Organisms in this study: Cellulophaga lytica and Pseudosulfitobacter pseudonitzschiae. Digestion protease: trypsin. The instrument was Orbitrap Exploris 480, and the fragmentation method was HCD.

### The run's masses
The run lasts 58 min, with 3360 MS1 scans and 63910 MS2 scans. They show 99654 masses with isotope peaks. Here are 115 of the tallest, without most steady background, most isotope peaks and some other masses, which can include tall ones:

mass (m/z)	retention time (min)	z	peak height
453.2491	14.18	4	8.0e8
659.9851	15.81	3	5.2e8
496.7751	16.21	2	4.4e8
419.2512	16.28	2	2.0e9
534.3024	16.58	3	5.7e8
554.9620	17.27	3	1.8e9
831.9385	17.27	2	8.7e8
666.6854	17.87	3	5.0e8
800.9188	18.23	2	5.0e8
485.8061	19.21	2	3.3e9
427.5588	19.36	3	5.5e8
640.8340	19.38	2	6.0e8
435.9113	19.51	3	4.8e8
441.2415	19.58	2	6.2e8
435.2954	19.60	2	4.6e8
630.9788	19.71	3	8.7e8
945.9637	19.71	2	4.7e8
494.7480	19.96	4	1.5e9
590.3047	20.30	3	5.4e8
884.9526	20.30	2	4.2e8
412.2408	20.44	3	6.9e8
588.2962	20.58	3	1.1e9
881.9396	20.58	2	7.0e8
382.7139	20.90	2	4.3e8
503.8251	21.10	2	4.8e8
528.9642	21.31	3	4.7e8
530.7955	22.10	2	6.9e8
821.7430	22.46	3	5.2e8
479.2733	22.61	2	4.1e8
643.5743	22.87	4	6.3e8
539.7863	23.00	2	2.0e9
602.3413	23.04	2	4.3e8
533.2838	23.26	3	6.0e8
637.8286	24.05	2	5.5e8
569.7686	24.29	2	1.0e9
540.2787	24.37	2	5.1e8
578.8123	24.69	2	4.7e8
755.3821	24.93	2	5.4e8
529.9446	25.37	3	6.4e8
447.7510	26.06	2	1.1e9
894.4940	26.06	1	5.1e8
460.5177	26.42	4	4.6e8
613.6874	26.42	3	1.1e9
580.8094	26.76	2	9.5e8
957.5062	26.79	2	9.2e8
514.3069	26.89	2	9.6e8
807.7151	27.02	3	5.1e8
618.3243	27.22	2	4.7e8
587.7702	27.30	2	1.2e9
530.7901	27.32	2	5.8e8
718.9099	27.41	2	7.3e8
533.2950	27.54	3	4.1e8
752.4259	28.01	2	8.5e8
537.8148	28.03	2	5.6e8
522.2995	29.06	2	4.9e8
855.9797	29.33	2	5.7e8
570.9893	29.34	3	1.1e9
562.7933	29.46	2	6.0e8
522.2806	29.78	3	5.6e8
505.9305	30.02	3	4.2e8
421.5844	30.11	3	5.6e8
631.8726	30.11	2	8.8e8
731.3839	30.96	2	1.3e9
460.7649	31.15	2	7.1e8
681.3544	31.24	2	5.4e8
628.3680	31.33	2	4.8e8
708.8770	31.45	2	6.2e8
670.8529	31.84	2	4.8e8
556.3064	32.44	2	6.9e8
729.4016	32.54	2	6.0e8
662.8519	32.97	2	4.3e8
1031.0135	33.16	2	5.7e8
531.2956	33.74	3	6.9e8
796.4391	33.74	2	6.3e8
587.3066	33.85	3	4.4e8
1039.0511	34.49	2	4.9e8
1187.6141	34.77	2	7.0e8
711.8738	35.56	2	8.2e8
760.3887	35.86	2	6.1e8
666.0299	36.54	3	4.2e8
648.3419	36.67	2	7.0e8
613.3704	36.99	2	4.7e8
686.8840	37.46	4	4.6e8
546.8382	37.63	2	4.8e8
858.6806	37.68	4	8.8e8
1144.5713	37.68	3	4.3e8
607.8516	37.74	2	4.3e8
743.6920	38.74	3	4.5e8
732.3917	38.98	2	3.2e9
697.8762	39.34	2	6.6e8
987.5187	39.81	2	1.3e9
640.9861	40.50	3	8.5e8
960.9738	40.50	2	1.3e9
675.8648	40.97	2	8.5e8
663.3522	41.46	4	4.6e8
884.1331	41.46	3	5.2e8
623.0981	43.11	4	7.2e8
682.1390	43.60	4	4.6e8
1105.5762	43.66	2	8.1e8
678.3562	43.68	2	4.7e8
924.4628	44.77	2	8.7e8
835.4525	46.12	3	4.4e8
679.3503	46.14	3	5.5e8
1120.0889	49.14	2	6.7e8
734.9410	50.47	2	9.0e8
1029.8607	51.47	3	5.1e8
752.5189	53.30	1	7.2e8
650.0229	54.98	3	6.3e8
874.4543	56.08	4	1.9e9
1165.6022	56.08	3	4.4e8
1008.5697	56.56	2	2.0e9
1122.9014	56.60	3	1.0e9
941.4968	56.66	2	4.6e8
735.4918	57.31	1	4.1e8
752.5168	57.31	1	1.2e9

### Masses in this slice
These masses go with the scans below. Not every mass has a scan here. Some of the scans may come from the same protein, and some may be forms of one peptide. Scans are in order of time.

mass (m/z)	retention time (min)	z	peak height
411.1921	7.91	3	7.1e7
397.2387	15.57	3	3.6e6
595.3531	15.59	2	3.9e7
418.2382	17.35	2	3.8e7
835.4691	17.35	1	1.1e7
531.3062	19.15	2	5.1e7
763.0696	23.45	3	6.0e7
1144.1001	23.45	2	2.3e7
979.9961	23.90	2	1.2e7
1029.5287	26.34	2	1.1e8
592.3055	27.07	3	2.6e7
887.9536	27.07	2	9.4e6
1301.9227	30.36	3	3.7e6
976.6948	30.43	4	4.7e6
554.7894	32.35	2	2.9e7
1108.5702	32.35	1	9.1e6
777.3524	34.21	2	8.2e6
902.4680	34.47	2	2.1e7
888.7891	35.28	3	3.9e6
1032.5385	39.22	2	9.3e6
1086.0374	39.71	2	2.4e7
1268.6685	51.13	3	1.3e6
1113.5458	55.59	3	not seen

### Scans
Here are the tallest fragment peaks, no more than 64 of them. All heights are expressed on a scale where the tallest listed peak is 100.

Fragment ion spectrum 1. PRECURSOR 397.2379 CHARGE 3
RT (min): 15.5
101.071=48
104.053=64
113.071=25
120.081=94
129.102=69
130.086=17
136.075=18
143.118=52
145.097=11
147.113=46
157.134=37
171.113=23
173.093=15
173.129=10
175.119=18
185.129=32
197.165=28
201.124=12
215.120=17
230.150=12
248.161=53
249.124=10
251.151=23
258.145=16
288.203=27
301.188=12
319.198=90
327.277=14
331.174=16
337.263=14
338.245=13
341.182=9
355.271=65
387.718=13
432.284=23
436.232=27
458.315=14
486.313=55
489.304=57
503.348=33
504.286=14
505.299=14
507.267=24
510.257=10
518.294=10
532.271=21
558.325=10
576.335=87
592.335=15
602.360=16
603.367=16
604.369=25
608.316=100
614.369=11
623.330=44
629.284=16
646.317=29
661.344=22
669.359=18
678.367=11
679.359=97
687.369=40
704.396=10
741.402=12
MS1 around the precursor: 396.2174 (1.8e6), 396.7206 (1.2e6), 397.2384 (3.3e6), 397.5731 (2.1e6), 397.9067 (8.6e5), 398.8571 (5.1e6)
Putative IDs:
1. KIIMQSGIATK, near certain, 99%
Peak labels:
y1 147.113
y2 248.161
y3 319.198
y4 432.284
y5 489.304
y6 576.335
y7 704.396
b3 355.271
b4 486.313
b5 614.369
y1-H2O 129.102
y1-NH3 130.086
y2-H2O 230.150
y3-H2O 301.188
y6-H2O 558.325
y7-NH3 687.369
b3-H2O 337.263
b3-NH3 338.245
b7-NH3 741.402
a3 327.277
a4 458.315
internal-SGI 258.145
immonium Q 101.071
immonium M 104.053

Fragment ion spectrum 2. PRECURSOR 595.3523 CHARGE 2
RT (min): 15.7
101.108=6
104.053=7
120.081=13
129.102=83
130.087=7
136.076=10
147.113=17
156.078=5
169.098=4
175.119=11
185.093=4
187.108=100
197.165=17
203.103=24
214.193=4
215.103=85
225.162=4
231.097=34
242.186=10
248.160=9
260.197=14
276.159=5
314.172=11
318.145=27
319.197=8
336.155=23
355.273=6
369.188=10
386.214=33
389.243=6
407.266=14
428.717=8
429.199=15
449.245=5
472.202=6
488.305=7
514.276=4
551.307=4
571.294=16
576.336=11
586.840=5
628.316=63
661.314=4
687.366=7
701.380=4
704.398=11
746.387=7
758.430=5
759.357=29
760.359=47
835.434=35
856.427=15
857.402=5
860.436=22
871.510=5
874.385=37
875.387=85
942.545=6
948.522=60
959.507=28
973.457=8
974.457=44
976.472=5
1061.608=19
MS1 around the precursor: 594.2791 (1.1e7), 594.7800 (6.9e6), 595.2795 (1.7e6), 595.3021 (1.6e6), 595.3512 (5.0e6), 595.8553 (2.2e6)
Same neutral mass as scan 1, at another charge and at about the same time. Recurring here: scan 1's b3, y1, y2, y3, y6 and y7.
Putative IDs:
1. KIIMQSGIATK, near certain, 99%
Peak labels:
y1 147.113
y2 248.160
y3 319.197
y6 576.336
y7 704.398
y8 835.434
y9 948.522
y10 1061.608
b2 242.186
b3 355.273
b7 758.430
b8 871.510
b9 942.545
y1-H2O 129.102
y1-NH3 130.087
y7-NH3 687.366
b2-NH3 225.162
a1 101.108
a2 214.193
precursor-NH3^2 586.840
immonium M 104.053
Probable co-eluting peptide: DVVDMGGQPNR, charge 2, m/z 594.28; its peaks: y1 175.119, b2 215.103, b3 314.172, y3 386.214, b4 429.199, y4 514.276, y5 571.294, y6 628.316, y7 759.357, y8 874.385, y9 973.457

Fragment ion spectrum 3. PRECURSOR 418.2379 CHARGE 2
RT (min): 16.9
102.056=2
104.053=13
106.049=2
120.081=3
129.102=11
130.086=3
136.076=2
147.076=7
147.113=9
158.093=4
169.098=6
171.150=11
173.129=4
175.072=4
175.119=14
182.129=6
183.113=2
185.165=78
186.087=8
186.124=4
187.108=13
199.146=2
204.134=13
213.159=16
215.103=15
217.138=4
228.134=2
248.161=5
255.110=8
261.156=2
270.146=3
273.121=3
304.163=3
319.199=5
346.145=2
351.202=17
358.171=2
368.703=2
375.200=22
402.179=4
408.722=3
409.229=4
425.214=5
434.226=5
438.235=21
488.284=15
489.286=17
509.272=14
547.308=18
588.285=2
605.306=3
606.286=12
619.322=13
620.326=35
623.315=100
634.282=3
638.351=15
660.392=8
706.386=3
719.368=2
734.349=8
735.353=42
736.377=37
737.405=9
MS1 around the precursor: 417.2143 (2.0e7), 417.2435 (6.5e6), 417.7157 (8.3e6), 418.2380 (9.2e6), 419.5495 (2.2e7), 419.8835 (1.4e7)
Putative IDs:
1. VINASFGK, near certain, 99%
Peak labels:
y1 147.113
y2 204.134
y3 351.202
y4 438.235
y5 509.272
y6 623.315
y7^2 368.703
b2 213.159
y1-H2O 129.102
y1-NH3 130.086
y2-H2O 186.124
y2-NH3 187.108
y6-H2O 605.306
y6-NH3 606.286
y7-NH3 719.368
a2 185.165
precursor-H2O^2 409.229
internal-NA-CO 158.093
internal-NA 186.087
internal-IN 228.134
internal-NAS-H2O 255.110
internal-NAS 273.121
immonium F 120.081
Probable co-eluting peptide: VDMIAER, charge 2, m/z 417.21; its peaks: y1 175.119, b2 215.103, y2 304.163, b3 346.145, y3 375.200, y4 488.284, y5 619.322, y6 734.349

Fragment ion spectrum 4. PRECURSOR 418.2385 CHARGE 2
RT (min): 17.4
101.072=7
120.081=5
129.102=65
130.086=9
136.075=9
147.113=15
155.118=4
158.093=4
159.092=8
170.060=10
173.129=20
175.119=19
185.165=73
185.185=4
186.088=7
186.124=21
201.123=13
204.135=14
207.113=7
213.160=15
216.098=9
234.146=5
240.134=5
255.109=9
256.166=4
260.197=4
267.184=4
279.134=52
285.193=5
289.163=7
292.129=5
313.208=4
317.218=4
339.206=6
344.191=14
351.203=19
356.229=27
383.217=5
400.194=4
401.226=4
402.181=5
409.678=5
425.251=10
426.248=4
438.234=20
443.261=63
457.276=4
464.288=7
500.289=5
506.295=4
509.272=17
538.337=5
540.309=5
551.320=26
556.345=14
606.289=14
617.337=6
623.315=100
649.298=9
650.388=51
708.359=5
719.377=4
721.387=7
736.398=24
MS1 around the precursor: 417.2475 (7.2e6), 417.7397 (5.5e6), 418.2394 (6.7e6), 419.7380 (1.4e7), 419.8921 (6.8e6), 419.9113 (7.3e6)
The same precursor as scan 3. The peaks in common include that scan's b2, y1, y2, y3, y4, y5 and y6.
Putative IDs:
1. VINASFGK, near certain, 99%
Peak labels:
y1 147.113
y2 204.135
y3 351.203
y4 438.234
y5 509.272
y6 623.315
y7 736.398
b2 213.160
y1-H2O 129.102
y1-NH3 130.086
y2-H2O 186.124
y6-NH3 606.289
y7-NH3 719.377
a2 185.165
internal-SFG 292.129
immonium F 120.081

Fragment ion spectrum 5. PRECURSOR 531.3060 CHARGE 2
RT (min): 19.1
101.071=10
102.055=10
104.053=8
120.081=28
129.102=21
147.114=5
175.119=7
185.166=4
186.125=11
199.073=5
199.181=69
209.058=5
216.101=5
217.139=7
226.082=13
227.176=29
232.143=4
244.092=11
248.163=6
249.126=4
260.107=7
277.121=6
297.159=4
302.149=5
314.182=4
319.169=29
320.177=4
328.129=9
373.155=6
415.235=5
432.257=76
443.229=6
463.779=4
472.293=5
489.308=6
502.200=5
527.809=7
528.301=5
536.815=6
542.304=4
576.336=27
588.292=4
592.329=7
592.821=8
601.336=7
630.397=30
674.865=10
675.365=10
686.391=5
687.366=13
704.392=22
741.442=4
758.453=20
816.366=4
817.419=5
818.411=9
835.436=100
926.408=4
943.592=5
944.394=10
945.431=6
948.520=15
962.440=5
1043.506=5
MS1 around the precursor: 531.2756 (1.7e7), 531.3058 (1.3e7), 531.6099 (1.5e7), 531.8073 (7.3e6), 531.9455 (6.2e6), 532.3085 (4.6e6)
Relative to scan 2, this peptide measures about 128.09 Da lighter. Recurring here: that scan's y1, y2, y6, y7, y8 and y9. Moved by the same mass: that scan's b3 to 227.176 (b2 here).
Putative IDs:
1. IIMQSGIATK, near certain, 99%
Peak labels:
y1 147.114
y2 248.163
y5 489.308
y6 576.336
y7 704.392
y8 835.436
y9 948.520
b2 227.176
y1-H2O 129.102
y7-H2O 686.391
y7-NH3 687.366
y8-H2O 817.419
y8-NH3 818.411
a2 199.181
internal-MQ 260.107
immonium Q 101.071
immonium M 104.053

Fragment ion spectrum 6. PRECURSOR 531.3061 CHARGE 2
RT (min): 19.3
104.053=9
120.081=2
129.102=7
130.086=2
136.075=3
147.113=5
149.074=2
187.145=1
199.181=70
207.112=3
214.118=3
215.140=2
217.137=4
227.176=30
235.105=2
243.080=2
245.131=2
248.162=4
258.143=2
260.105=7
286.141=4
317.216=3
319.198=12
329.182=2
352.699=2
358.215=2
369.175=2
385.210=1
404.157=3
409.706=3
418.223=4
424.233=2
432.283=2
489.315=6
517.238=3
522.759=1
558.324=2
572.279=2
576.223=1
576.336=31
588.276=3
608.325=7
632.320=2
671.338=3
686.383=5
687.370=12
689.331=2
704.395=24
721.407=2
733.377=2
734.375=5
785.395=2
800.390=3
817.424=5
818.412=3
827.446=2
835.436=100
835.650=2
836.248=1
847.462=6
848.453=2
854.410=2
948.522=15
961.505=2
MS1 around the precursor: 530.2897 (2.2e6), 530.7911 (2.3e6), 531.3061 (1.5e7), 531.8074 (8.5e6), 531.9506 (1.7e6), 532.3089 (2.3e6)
The same precursor as scan 5 and at about the same time. Recurring here: that scan's b2, y1, y2, y6, y7, y8 and y9.
Putative IDs:
1. IIMQSGIATK, near certain, 99%
Peak labels:
y1 147.113
y2 248.162
y3 319.198
y4 432.283
y6 576.336
y7 704.395
y7^2 352.699
y8 835.436
y8^2 418.223
y9 948.522
b2 227.176
b3 358.215
y1-H2O 129.102
y1-NH3 130.086
y6-H2O 558.324
y7-H2O 686.383
y7-NH3 687.370
y8-H2O 817.424
y8-NH3 818.412
y8-NH3^2 409.706
a2 199.181
internal-IM-CO 217.137
internal-IM 245.131
internal-SGI 258.143
internal-MQ 260.105
internal-SGIA 329.182
internal-MQSG 404.157
immonium M 104.053

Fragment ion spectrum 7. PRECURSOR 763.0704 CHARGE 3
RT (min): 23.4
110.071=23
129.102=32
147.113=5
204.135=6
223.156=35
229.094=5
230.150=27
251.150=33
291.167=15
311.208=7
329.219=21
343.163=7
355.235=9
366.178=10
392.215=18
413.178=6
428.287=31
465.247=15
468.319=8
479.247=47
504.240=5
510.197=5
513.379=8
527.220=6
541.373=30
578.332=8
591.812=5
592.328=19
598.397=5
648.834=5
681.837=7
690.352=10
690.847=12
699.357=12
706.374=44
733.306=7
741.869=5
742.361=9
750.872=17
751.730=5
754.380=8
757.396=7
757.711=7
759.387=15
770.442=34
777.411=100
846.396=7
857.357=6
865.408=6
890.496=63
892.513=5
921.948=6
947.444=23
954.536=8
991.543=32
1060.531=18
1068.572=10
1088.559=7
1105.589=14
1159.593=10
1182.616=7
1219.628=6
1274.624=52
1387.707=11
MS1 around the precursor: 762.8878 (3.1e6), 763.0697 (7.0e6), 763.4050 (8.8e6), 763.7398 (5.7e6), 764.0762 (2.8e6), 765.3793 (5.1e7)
Putative IDs:
1. TKVVIGGDPSNNNTLANISTSGK, near certain, 99%
Peak labels:
y1 147.113
y2 204.135
y3 291.167
y4 392.215
y5 479.247
y6 592.328
y7 706.374
y8 777.411
y9 890.496
y10 991.543
y11 1105.589
y12 1219.628
y15^2 759.387
b2 230.150
b3 329.219
b4 428.287
b5 541.373
b6 598.397
b8 770.442
b10 954.536
b11 1068.572
b12 1182.616
b12^2 591.812
b13^2 648.834
b14^2 699.357
y1-H2O 129.102
y11-NH3 1088.559
y15-NH3^2 750.872
y18-NH3^2 865.408
y19-NH3^2 921.948
b3-H2O 311.208
b14-H2O^2 690.352
b14-NH3^2 690.847
a5 513.379
precursor-NH3^3 757.396
internal-NN 229.094
internal-IGGD 343.163
internal-PSNN 413.178
internal-PSNNN 527.220

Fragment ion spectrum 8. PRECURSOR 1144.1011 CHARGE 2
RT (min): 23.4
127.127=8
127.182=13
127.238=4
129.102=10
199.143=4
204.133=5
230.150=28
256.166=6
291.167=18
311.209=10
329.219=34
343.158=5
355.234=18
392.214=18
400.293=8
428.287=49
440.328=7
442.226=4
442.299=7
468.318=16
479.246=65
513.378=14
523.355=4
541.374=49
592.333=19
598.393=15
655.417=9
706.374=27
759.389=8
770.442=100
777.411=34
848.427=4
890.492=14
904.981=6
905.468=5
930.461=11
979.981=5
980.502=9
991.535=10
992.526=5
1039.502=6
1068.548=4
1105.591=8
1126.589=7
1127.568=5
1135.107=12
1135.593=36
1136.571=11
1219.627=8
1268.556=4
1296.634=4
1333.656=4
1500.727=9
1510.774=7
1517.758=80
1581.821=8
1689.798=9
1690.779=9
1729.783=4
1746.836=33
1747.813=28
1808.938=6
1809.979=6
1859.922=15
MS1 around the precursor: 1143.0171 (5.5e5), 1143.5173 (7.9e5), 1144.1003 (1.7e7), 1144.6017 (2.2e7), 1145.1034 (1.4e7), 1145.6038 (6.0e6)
Same neutral mass as scan 7, in a different charge state and at about the same time. Recurring here: scan 7's y6, y7, y8, y9, y10, y11, y12 and y15^2.
Putative IDs:
1. TKVVIGGDPSNNNTLANISTSGK, near certain, 99%
Peak labels:
y2 204.133
y3 291.167
y4 392.214
y5 479.246
y6 592.333
y7 706.374
y8 777.411
y9 890.492
y10 991.535
y11 1105.591
y12 1219.627
y13 1333.656
y15 1517.758
y15^2 759.389
y17 1689.798
y18 1746.836
y19 1859.922
y19^2 930.461
y20^2 979.981
b2 230.150
b3 329.219
b4 428.287
b5 541.374
b6 598.393
b7 655.417
b8 770.442
b11 1068.548
b13 1296.634
b15 1510.774
b16 1581.821
b17^2 848.427
b18 1808.938
b18^2 904.981
y1-H2O 129.102
y15-NH3 1500.727
y18-NH3 1729.783
b3-H2O 311.209
b5-H2O 523.355
a4 400.293
a5 513.378
precursor-H2O^2 1135.107
precursor-NH3^2 1135.593
internal-VV 199.143

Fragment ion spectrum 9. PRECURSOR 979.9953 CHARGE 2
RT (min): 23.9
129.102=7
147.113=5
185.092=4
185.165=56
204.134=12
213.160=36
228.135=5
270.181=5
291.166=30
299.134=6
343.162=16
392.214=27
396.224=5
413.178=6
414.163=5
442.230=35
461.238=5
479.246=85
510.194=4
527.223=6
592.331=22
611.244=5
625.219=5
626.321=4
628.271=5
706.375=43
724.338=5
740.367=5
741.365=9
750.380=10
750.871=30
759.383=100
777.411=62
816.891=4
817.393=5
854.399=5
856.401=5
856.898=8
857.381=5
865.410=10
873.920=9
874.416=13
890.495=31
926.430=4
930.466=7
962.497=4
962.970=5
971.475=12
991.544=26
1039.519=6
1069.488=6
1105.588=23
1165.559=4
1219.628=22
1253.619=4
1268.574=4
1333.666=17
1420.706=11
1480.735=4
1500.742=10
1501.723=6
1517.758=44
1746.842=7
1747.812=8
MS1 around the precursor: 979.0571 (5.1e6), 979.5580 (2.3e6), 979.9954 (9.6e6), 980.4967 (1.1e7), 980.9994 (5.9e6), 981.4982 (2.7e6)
Against scan 8, this peptide measures about 328.21 Da lighter. The peaks in common include that scan's y10, y11, y12, y13, y15, y15^2, y18 and y19^2. Shifted by that mass: that scan's b5 to 213.160 (b2 here), b6 to 270.181 (b3 here), b8 to 442.230 (b5 here), b16 to 1253.619 (b13 here), b18 to 1480.735 (b15 here).
Putative IDs:
1. VIGGDPSNNNTLANISTSGK, near certain, 99%
Peak labels:
y1 147.113
y2 204.134
y3 291.166
y4 392.214
y5 479.246
y6 592.331
y7 706.375
y8 777.411
y9 890.495
y10 991.544
y11 1105.588
y12 1219.628
y13 1333.666
y14 1420.706
y15 1517.758
y15^2 759.383
y16^2 816.891
y18 1746.842
y18^2 873.920
y19^2 930.466
b2 213.160
b3 270.181
b5 442.230
b7 626.321
b8 740.367
b9 854.399
b11 1069.488
b13 1253.619
b15 1480.735
y1-H2O 129.102
y5-H2O 461.238
y15-NH3 1500.742
y15-H2O^2 750.380
y15-NH3^2 750.871
y18-NH3^2 865.410
b12-NH3 1165.559
a2 185.165
precursor-NH3^2 971.475
internal-PS 185.092
internal-NI 228.135
internal-PSN 299.134
internal-IGGD 343.162
internal-PSNN 413.178
internal-DPSN 414.163
internal-PSNNN 527.223
internal-PSNNNT 628.271
y16^2+i 817.393
y18^2+i 874.416

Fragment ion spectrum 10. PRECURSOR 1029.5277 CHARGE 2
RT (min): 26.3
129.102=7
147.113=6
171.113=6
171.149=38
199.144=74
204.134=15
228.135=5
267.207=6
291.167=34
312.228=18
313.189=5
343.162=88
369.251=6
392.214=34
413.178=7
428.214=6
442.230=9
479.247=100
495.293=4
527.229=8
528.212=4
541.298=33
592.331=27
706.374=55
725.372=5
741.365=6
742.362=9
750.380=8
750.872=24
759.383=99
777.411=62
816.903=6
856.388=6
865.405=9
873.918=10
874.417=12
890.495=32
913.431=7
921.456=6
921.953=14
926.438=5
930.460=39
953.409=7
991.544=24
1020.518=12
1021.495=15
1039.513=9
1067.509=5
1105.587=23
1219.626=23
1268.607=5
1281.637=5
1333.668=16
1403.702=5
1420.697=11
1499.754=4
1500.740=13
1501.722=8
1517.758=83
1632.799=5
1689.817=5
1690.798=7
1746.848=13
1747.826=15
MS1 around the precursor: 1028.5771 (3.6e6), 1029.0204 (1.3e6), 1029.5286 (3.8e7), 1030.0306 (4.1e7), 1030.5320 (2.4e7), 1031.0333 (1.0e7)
Relative to scan 9, the neutral mass is about 99.06 Da heavier. Recurring here: that scan's y12, y13, y14, y15, y15^2, y16^2, y18^2 and y19^2. Shifted by that mass: scan 9's b2 to 312.228 (b3 here), b3 to 369.251 (b4 here), b5 to 541.298 (b6 here).
Putative IDs:
1. VVIGGDPSNNNTLANISTSGK, near certain, 99%
Peak labels:
y1 147.113
y2 204.134
y3 291.167
y4 392.214
y5 479.247
y6 592.331
y7 706.374
y8 777.411
y9 890.495
y10 991.544
y11 1105.587
y12 1219.626
y13 1333.668
y14 1420.697
y15 1517.758
y15^2 759.383
y16 1632.799
y16^2 816.903
y17 1689.817
y18^2 873.918
y19^2 930.460
b2 199.144
b3 312.228
b4 369.251
b6 541.298
b11 1067.509
b13 1281.637
y1-H2O 129.102
y15-H2O 1499.754
y15-NH3 1500.740
y15-H2O^2 750.380
y15-NH3^2 750.872
y18-NH3^2 865.405
y19-H2O^2 921.456
y19-NH3^2 921.953
a2 171.149
a11 1039.513
precursor-H2O^2 1020.518
internal-IG 171.113
internal-NI 228.135
internal-IGGD 343.162
internal-PSNN 413.178
y18^2+i 874.417

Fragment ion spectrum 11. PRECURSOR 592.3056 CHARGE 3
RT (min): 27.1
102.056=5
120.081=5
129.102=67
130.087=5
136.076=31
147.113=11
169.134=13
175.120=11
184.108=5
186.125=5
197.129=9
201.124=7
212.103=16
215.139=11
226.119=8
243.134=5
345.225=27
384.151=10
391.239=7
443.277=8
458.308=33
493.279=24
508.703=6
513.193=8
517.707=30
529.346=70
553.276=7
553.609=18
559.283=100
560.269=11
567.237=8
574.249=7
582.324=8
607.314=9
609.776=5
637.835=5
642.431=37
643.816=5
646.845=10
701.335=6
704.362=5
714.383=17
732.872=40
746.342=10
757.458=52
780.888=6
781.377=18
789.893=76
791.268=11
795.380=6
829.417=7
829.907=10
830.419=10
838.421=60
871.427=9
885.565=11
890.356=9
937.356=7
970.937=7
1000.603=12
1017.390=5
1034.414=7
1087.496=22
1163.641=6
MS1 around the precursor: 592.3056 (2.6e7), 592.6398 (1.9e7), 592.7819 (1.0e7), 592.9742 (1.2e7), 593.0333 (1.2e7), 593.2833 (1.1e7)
Putative IDs:
1. VPNGDEYDKDIALGIR, near certain, 99%
Peak labels:
y1 175.120
y3 345.225
y4 458.308
y5 529.346
y6 642.431
y7 757.458
y8 885.565
y8^2 443.277
y10 1163.641
y10^2 582.324
y11^2 646.845
y12^2 704.362
y13^2 732.872
y14^2 789.893
y15^2 838.421
y15^3 559.283
b2 197.129
b8 890.356
b10^2 567.237
y11-H2O^2 637.835
y14-H2O^2 780.888
y14-NH3^2 781.377
y15-H2O^2 829.417
y15-NH3^2 829.907
a2 169.134
internal-PN-CO 184.108
internal-PN 212.103
internal-PNGD 384.151
internal-PNGDE 513.193
immonium E 102.056
immonium Y 136.076

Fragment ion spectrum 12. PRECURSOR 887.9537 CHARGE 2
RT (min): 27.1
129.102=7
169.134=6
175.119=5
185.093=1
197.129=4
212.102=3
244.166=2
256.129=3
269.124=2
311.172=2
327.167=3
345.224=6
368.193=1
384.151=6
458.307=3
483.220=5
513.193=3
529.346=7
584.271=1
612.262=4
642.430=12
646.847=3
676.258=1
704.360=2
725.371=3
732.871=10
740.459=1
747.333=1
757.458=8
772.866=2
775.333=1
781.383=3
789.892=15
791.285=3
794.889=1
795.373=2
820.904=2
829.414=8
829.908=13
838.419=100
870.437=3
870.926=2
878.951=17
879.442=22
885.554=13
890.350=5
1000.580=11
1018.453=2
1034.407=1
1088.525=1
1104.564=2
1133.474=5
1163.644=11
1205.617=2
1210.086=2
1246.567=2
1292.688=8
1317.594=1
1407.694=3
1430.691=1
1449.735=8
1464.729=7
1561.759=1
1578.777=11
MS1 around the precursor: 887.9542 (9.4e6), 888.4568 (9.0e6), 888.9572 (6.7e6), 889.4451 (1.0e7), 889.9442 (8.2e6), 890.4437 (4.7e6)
The same neutral mass as scan 11, in a different charge state and at about the same time. Recurring here: that scan's y7, y8, y10, y11^2, y12^2, y13^2, y14^2 and y15^2.
Putative IDs:
1. VPNGDEYDKDIALGIR, near certain, 99%
Peak labels:
y1 175.119
y3 345.224
y4 458.307
y5 529.346
y6 642.430
y7 757.458
y8 885.554
y9 1000.580
y10 1163.644
y11 1292.688
y11^2 646.847
y12^2 704.360
y13 1464.729
y13^2 732.871
y14 1578.777
y14^2 789.892
y15^2 838.419
b2 197.129
b3 311.172
b4 368.193
b5 483.220
b6 612.262
b7 775.333
b8 890.350
b9 1018.453
b10 1133.474
b11 1246.567
b12 1317.594
b13 1430.691
y14-NH3 1561.759
y14-NH3^2 781.383
y15-H2O^2 829.414
y15-NH3^2 829.908
a2 169.134
a6 584.271
a7 747.333
precursor-H2O^2 878.951
precursor-NH3^2 879.442
internal-PN 212.102
internal-PNG 269.124
internal-PNGD 384.151
internal-PNGDE 513.193
internal-PNGDEY 676.258

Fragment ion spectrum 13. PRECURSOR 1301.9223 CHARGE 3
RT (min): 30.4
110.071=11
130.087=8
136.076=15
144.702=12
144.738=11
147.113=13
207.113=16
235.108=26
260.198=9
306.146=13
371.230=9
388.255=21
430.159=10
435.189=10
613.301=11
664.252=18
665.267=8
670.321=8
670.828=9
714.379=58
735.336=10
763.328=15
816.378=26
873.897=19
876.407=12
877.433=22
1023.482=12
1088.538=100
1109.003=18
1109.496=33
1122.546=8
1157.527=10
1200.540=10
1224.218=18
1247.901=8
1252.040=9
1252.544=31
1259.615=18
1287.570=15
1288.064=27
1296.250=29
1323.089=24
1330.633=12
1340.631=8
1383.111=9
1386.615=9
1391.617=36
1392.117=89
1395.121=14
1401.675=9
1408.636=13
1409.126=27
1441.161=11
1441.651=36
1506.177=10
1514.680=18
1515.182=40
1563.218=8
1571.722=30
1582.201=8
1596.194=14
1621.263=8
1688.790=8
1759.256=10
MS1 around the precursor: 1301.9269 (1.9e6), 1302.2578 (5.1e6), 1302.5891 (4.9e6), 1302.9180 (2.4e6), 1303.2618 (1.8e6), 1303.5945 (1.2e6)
Putative IDs:
1. YAAENDVLFVHAAGNDGANLDDYENHPNYPNDQIK, near certain, 99%
Peak labels:
y1 147.113
y2 260.198
y3 388.255
y6 714.379
y7 877.433
y9 1088.538
y10^2 613.301
y11^2 670.321
y13^2 816.378
y14^2 873.897
y19^2 1109.003
y22^2 1252.040
y23^2 1287.570
y24^2 1323.089
y25^2 1391.617
y26^2 1441.161
y27^2 1514.680
b2 235.108
b3 306.146
b4 435.189
b6 664.252
b7 763.328
b8 876.407
b9 1023.482
b10 1122.546
b11 1259.615
b12 1330.633
b13 1401.675
b26^2 1408.636
y1-NH3 130.087
y3-NH3 371.230
y25-NH3^2 1383.111
y27-NH3^2 1506.177
b14-NH3 1441.651
a2 207.113
a7 735.336
precursor-NH3^3 1296.250
internal-AEND 430.159
immonium H 110.071
immonium Y 136.076
y11^2+i 670.828
y19^2+i 1109.496
y23^2+i 1288.064
y25^2+i 1392.117
b26^2+i 1409.126
y27^2+i 1515.182

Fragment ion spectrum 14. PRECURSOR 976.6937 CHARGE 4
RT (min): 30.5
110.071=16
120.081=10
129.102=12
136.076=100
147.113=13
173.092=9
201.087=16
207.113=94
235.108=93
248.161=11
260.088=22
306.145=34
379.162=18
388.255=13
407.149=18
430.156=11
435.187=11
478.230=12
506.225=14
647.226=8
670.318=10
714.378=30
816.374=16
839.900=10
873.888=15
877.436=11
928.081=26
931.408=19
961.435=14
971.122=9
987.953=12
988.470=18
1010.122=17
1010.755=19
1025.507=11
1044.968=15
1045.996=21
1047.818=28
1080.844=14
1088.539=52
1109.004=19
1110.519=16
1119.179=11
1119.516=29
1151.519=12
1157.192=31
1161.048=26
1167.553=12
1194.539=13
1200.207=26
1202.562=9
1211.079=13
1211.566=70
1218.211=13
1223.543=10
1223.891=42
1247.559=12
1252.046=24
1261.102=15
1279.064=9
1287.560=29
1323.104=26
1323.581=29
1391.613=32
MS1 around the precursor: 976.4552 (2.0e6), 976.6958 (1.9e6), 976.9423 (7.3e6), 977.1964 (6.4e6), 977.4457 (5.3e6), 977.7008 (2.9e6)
Same neutral mass as scan 13, in a different charge state and at about the same time. Shared peaks include scan 13's y9, y11^2, y13^2, y14^2, y19^2, y22^2, y23^2 and y25^2.
Putative IDs:
1. YAAENDVLFVHAAGNDGANLDDYENHPNYPNDQIK, near certain, 99%
Peak labels:
y1 147.113
y3 388.255
y6 714.378
y7 877.436
y9 1088.539
y11^2 670.318
y13^2 816.374
y14^2 873.888
y15^2 931.408
y16^2 987.953
y17^2 1044.968
y19^2 1109.004
y21^2 1223.543
y22^2 1252.046
y23^2 1287.560
y25^2 1391.613
y25^3 928.081
y27^3 1010.122
y28^3 1047.818
y29^3 1080.844
y30^3 1119.179
y31^3 1157.192
y32^3 1200.207
y33^3 1223.891
y34^3 1247.559
b2 235.108
b3 306.145
b4 435.187
y1-H2O 129.102
y23-NH3^2 1279.064
b6-NH3 647.226
a2 207.113
internal-AE-CO 173.092
internal-AE 201.087
internal-AEND 430.156
immonium H 110.071
immonium F 120.081
immonium Y 136.076
y30^3+i 1119.516

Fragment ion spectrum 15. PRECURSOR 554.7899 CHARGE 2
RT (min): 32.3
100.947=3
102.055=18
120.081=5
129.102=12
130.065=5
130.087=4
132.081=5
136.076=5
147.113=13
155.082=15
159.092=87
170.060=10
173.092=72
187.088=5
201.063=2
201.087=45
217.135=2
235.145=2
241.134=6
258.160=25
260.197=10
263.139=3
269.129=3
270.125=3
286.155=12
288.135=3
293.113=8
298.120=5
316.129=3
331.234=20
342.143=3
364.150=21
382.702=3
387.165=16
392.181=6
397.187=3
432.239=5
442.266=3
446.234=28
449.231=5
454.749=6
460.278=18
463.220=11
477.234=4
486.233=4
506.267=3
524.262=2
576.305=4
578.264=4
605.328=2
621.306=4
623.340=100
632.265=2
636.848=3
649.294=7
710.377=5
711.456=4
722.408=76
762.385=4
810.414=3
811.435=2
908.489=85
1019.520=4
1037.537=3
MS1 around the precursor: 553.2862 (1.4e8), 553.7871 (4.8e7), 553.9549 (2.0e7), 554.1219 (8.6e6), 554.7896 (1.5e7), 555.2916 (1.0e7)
Putative IDs:
1. AEWVYEALK, near certain, 99%
Peak labels:
y1 147.113
y2 260.197
y3 331.234
y4 460.278
y5 623.340
y6 722.408
y7 908.489
y7^2 454.749
y8 1037.537
b2 201.087
b3 387.165
b4 486.233
b5 649.294
y1-H2O 129.102
y1-NH3 130.087
y4-H2O 442.266
y5-H2O 605.328
y7-NH3^2 446.234
y8-H2O 1019.520
a2 173.092
a5 621.306
internal-VY-CO 235.145
internal-WV-CO 258.160
internal-VY 263.139
internal-WV 286.155
internal-EW-CO 288.135
internal-YE 293.113
internal-EW-H2O 298.120
internal-EW 316.129
internal-YEA 364.150
internal-VYE 392.181
internal-VYEA 463.220
internal-YEAL 477.234
internal-EWVY 578.264
immonium E 102.055
immonium Y 136.076
immonium W 159.092

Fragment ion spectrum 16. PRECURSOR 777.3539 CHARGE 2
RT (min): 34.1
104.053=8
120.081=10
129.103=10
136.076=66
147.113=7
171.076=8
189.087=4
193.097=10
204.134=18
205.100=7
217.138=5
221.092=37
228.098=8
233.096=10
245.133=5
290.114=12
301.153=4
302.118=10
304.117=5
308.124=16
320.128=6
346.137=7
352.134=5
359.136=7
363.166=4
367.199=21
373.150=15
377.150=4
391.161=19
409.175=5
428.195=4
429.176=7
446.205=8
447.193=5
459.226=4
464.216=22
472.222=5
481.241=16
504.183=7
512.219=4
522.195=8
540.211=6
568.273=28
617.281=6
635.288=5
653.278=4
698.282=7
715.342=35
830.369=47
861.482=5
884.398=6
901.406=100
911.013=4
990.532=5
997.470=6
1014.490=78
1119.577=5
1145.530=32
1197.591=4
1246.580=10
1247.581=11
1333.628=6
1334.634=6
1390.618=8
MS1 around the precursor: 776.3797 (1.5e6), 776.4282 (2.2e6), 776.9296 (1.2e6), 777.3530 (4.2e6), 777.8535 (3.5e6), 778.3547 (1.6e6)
Putative IDs:
1. YGSTMLADFSNYGK, near certain, 99%
Peak labels:
y1 147.113
y2 204.134
y3 367.199
y4 481.241
y5 568.273
y6 715.342
y7 830.369
y8 901.406
y9 1014.490
y10 1145.530
y11 1246.580
b2 221.092
b3 308.124
b4 409.175
b5 540.211
y1-H2O 129.103
y4-NH3 464.216
y9-NH3 997.470
b3-H2O 290.114
b4-H2O 391.161
b6-H2O 635.288
a2 193.097
a5 512.219
internal-ST-H2O 171.076
internal-ST 189.087
internal-TM-CO 205.100
internal-ML-CO 217.138
internal-TM 233.096
internal-ML 245.133
internal-STM-H2O 302.118
internal-STM 320.128
internal-GSTM 377.150
immonium M 104.053
immonium F 120.081
immonium Y 136.076
y11+i 1247.581

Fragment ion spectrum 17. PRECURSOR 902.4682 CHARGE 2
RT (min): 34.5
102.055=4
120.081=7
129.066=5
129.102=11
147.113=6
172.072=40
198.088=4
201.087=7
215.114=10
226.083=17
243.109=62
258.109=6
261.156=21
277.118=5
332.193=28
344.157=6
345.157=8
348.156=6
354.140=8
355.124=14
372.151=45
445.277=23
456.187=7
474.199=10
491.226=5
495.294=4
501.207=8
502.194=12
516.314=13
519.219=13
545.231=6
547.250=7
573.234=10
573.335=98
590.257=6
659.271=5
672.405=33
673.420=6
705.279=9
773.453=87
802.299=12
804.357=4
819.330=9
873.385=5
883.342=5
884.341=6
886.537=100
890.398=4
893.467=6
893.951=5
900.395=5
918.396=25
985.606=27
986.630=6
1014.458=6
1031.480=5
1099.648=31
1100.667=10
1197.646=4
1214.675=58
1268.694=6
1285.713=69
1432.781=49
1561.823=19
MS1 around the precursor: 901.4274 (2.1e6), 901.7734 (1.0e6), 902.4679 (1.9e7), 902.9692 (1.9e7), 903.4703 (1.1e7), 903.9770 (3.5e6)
Putative IDs:
1. NGAEFADNVITVGALANK, near certain, 99%
Peak labels:
y1 147.113
y2 261.156
y3 332.193
y4 445.277
y5 516.314
y6 573.335
y7 672.405
y8 773.453
y9 886.537
y10 985.606
y11 1099.648
y12 1214.675
y13 1285.713
y14 1432.781
y15 1561.823
b2 172.072
b3 243.109
b4 372.151
b5 519.219
b6 590.257
b7 705.279
b8 819.330
b9 918.396
b10 1031.480
y1-H2O 129.102
y12-NH3 1197.646
y13-NH3 1268.694
b3-NH3 226.083
b4-H2O 354.140
b4-NH3 355.124
b5-H2O 501.207
b5-NH3 502.194
b6-NH3 573.234
b8-NH3 802.299
b10-NH3 1014.458
a3 215.114
a4 344.157
a5 491.226
a9 890.398
precursor-H2O^2 893.467
precursor-NH3^2 893.951
internal-GA 129.066
internal-AE 201.087
internal-GAE 258.109
internal-EF 277.118
internal-AEF 348.156
immonium E 102.055
immonium F 120.081

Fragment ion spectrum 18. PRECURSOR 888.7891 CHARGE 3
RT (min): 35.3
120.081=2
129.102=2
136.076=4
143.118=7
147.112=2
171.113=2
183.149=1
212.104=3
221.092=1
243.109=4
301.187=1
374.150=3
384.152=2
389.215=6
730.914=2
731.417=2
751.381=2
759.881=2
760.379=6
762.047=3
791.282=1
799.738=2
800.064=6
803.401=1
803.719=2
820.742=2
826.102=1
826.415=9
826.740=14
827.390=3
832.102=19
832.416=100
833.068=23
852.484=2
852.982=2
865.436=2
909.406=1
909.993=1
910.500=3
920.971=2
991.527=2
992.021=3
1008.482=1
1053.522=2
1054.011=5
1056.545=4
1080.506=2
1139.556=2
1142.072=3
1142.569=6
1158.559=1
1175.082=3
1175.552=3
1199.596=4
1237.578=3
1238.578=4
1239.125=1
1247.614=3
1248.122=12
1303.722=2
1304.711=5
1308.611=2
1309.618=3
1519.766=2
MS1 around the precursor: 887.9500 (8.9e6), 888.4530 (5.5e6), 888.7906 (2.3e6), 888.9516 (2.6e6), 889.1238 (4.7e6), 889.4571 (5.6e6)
Putative IDs:
1. AVPNGDEYDKDIALGIRYAVDNGAK, very likely, 90%
Peak labels:
y1 147.112
y4 389.215
y14^2 730.914
y16^2 852.484
y17^2 909.993
y18^2 991.527
y21^2 1142.072
y23^2 1247.614
b2 171.113
y1-H2O 129.102
y23-NH3^2 1239.125
a2 143.118
immonium Y 136.076
y14^2+i 731.417
y16^2+i 852.982
y17^2+i 910.500
y18^2+i 992.021
y21^2+i 1142.569

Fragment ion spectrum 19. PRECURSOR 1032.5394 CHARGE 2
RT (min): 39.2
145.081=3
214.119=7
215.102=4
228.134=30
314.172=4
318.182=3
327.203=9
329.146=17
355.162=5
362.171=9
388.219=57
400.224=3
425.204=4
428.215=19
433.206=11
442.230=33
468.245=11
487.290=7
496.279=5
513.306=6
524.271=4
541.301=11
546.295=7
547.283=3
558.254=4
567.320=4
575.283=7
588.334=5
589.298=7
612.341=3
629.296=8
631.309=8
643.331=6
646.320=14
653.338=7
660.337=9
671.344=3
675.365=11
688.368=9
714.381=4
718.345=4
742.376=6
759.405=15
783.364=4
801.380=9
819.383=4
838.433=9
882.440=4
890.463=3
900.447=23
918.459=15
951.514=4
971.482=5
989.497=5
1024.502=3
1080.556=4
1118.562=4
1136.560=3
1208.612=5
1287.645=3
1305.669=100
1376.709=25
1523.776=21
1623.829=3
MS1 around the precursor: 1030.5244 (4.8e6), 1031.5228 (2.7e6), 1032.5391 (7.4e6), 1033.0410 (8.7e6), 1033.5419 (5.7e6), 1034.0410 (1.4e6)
Putative IDs:
1. INVDVFAPGAEIYSTVPGSK, near certain, 99%
Peak labels:
y4 388.219
y5 487.290
y6 588.334
y7 675.365
y8 838.433
y9 951.514
y10 1080.556
y12 1208.612
y13 1305.669
y13^2 653.338
y14 1376.709
y15 1523.776
b2 228.134
b3 327.203
b4 442.230
b5 541.301
b6 688.368
b7 759.405
b4-NH3 425.204
b5-NH3 524.271
b6-NH3 671.344
b7-NH3 742.376
a5 513.306
internal-NV 214.119
internal-VD 215.102
internal-VDV 314.172
internal-VFA 318.182
internal-NVD 329.146
internal-PGAE 355.162
internal-DVF 362.171
internal-NVDV 428.215
internal-DVFA 433.206
internal-PGAEI 468.245
internal-PGAEIY 631.309

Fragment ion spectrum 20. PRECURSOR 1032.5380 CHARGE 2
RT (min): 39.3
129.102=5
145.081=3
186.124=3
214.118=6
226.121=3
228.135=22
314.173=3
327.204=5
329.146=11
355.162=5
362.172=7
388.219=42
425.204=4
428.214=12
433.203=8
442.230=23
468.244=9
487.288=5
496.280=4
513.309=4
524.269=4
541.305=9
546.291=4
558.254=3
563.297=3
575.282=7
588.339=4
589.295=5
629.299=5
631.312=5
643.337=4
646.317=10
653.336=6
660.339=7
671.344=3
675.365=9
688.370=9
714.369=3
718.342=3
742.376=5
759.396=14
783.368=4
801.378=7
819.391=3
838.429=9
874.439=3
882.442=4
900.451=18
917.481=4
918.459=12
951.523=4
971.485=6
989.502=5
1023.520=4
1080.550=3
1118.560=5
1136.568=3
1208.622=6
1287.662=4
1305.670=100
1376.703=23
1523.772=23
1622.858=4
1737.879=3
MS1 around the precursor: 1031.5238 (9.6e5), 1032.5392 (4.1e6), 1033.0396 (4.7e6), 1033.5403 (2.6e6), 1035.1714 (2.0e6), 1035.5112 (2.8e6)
The same precursor as scan 19 and at about the same time. Recurring here: that scan's y8, y9, y10, y12, y13, y13^2, y14 and y15.
Putative IDs:
1. INVDVFAPGAEIYSTVPGSK, near certain, 99%
Peak labels:
y4 388.219
y5 487.288
y6 588.339
y7 675.365
y8 838.429
y9 951.523
y10 1080.550
y12 1208.622
y13 1305.670
y13^2 653.336
y14 1376.703
y15 1523.772
y16 1622.858
y17 1737.879
b2 228.135
b3 327.204
b4 442.230
b5 541.305
b6 688.370
b7 759.396
y1-H2O 129.102
y13-H2O 1287.662
b4-NH3 425.204
b5-NH3 524.269
b6-NH3 671.344
b7-NH3 742.376
precursor-H2O^2 1023.520
internal-NV-CO 186.124
internal-NV 214.118
internal-APG 226.121
internal-VDV 314.173
internal-NVD 329.146
internal-PGAE 355.162
internal-DVF 362.172
internal-NVDV 428.214
internal-PGAEI 468.244
internal-PGAEIY 631.312

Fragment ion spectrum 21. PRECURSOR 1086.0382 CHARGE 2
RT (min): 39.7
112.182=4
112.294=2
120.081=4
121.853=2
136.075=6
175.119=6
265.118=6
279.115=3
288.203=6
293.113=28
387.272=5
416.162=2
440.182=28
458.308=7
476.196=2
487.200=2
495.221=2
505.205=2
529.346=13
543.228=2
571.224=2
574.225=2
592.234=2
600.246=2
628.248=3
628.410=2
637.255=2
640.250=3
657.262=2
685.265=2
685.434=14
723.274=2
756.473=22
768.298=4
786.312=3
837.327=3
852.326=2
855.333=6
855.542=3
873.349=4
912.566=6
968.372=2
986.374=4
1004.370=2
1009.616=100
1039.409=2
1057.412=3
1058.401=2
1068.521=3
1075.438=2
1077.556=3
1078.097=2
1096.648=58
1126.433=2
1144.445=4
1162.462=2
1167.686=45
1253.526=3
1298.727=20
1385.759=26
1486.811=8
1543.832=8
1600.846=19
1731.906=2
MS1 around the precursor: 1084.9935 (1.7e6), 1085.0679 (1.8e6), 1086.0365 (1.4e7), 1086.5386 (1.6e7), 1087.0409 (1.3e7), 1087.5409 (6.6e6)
Putative IDs:
1. YEFMGGTSMASPGVAGVAAVIR, near certain, 99%
Peak labels:
y1 175.119
y2 288.203
y3 387.272
y4 458.308
y5 529.346
y6 628.410
y7 685.434
y8 756.473
y9 855.542
y10 912.566
y11 1009.616
y12 1096.648
y13 1167.686
y14 1298.727
y15 1385.759
y16 1486.811
y17 1543.832
y18 1600.846
y19 1731.906
b2 293.113
b3 440.182
b4 571.224
b5 628.248
b6 685.265
b7 786.312
b8 873.349
b11 1162.462
b7-H2O 768.298
b8-H2O 855.333
b9-H2O 986.374
b10-H2O 1057.412
b11-H2O 1144.445
a2 265.118
a4 543.228
a5 600.246
internal-FM 279.115
immonium F 120.081
immonium Y 136.075

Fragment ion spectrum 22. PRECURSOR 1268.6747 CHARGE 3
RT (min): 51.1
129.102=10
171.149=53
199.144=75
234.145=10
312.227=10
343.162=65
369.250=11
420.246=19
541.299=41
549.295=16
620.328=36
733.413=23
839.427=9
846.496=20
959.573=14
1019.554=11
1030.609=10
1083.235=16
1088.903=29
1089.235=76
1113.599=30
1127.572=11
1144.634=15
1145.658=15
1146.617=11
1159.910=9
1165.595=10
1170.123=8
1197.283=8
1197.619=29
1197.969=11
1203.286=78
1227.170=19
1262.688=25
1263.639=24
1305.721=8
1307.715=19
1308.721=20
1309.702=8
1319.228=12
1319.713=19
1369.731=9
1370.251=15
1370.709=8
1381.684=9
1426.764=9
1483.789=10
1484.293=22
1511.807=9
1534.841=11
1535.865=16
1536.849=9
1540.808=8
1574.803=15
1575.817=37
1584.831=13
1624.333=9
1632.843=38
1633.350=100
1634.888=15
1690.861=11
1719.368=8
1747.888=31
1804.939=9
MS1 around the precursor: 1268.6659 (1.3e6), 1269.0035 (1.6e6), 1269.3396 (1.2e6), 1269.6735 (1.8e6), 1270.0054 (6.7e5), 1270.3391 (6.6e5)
Relative to scan 10, the neutral mass is about 1745.96 Da heavier. Recurring here: scan 10's b2, b3, b4 and b6.
Putative IDs:
1. VVIGGDPSNNNTLANISTSGKMVNLYNALLLAESVSK, very likely, 90%
Peak labels:
y2 234.145
y4 420.246
y5 549.295
y6 620.328
y7 733.413
y8 846.496
y9 959.573
y10 1030.609
y12 1307.715
y14 1534.841
b2 199.144
b3 312.227
b4 369.250
b6 541.299
b9 839.427
y1-H2O 129.102
y25-H2O^2 1309.702
y30-H2O^2 1574.803
b13-H2O 1263.639
a2 171.149
internal-IGGD 343.162
y12+i 1308.721

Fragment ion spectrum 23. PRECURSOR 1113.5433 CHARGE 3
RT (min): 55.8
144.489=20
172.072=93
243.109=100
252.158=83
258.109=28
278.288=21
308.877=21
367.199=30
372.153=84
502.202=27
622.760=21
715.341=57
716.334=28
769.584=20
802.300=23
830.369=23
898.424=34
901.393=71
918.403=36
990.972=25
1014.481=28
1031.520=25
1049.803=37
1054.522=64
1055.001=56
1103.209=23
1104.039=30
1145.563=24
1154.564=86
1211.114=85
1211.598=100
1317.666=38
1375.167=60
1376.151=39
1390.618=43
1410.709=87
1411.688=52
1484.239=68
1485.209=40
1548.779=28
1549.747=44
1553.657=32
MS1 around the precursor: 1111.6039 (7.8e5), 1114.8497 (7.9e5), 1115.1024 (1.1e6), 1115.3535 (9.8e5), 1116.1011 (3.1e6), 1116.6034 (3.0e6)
Against scan 17, the neutral mass is about 1534.69 Da heavier. Shared peaks include that scan's b2, b3, b4 and b9.
Putative IDs:
1. NGAEFADNVITVGALANKYGSTMLADFSNYGK, near certain, 99%
Peak labels:
y3 367.199
y6 715.341
y7 830.369
y8 901.393
y9 1014.481
y13 1390.618
y16^2 898.424
y20^2 1054.522
y21^2 1104.039
y22^2 1154.564
y23^2 1211.114
y25^2 1317.666
y26^2 1375.167
y27^2 1410.709
y28^2 1484.239
y29^2 1548.779
b2 172.072
b3 243.109
b4 372.153
b9 918.403
y22-H2O^2 1145.563
b5-NH3 502.202
b8-NH3 802.300
internal-GAE 258.109

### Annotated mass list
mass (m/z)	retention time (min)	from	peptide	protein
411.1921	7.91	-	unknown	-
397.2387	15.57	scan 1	KIIMQSGIATK	Peptidase S8 and S53 subtilisin kexin sedolisin (F0RH90)
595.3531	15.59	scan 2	KIIMQSGIATK	Peptidase S8 and S53 subtilisin kexin sedolisin (F0RH90)
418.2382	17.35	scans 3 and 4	VINASFGK	Peptidase S8 and S53 subtilisin kexin sedolisin (F0RH90)
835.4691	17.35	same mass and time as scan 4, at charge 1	VINASFGK	Peptidase S8 and S53 subtilisin kexin sedolisin (F0RH90)
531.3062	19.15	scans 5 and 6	IIMQSGIATK	Peptidase S8 and S53 subtilisin kexin sedolisin (F0RH90)
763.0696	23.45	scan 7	TKVVIGGDPSNNNTLANISTSGK	Peptidase S8 and S53 subtilisin kexin sedolisin (F0RH90)
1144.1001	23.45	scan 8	TKVVIGGDPSNNNTLANISTSGK	Peptidase S8 and S53 subtilisin kexin sedolisin (F0RH90)
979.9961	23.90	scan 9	VIGGDPSNNNTLANISTSGK	Peptidase S8 and S53 subtilisin kexin sedolisin (F0RH90)
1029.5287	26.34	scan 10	VVIGGDPSNNNTLANISTSGK	Peptidase S8 and S53 subtilisin kexin sedolisin (F0RH90)
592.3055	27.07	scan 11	VPNGDEYDKDIALGIR	Peptidase S8 and S53 subtilisin kexin sedolisin (F0RH90)
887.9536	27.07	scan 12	VPNGDEYDKDIALGIR	Peptidase S8 and S53 subtilisin kexin sedolisin (F0RH90)
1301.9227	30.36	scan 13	YAAENDVLFVHAAGNDGANLDDYENHPNYPNDQIK	Peptidase S8 and S53 subtilisin kexin sedolisin (F0RH90)
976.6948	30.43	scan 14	YAAENDVLFVHAAGNDGANLDDYENHPNYPNDQIK	Peptidase S8 and S53 subtilisin kexin sedolisin (F0RH90)
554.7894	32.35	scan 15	AEWVYEALK	Peptidase S8 and S53 subtilisin kexin sedolisin (F0RH90)
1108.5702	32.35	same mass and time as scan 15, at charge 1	AEWVYEALK	Peptidase S8 and S53 subtilisin kexin sedolisin (F0RH90)
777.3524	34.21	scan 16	YGSTMLADFSNYGK	Peptidase S8 and S53 subtilisin kexin sedolisin (F0RH90)
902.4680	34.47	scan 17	NGAEFADNVITVGALANK	Peptidase S8 and S53 subtilisin kexin sedolisin (F0RH90)
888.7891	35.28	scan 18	AVPNGDEYDKDIALGIRYAVDNGAK	Peptidase S8 and S53 subtilisin kexin sedolisin (F0RH90)
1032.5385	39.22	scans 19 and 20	INVDVFAPGAEIYSTVPGSK	Peptidase S8 and S53 subtilisin kexin sedolisin (F0RH90)
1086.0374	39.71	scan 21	YEFMGGTSMASPGVAGVAAVIR	Peptidase S8 and S53 subtilisin kexin sedolisin (F0RH90)
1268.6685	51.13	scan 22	VVIGGDPSNNNTLANISTSGKMVNLYNALLLAESVSK	Peptidase S8 and S53 subtilisin kexin sedolisin (F0RH90)
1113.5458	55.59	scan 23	NGAEFADNVITVGALANKYGSTMLADFSNYGK	Peptidase S8 and S53 subtilisin kexin sedolisin (F0RH90)

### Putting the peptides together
- Scans 1, 2, 3, 4, 5, 6, 7, 8, 9, 10, 11, 12, 13, 14, 15, 16, 17, 18, 19, 20, 21, 22 and 23: 16 peptides of Peptidase S8 and S53 subtilisin kexin sedolisin (Celly_1303, F0RH90). These scans cover residues 324-356, 362-479 and 492-541 of its 546 residues.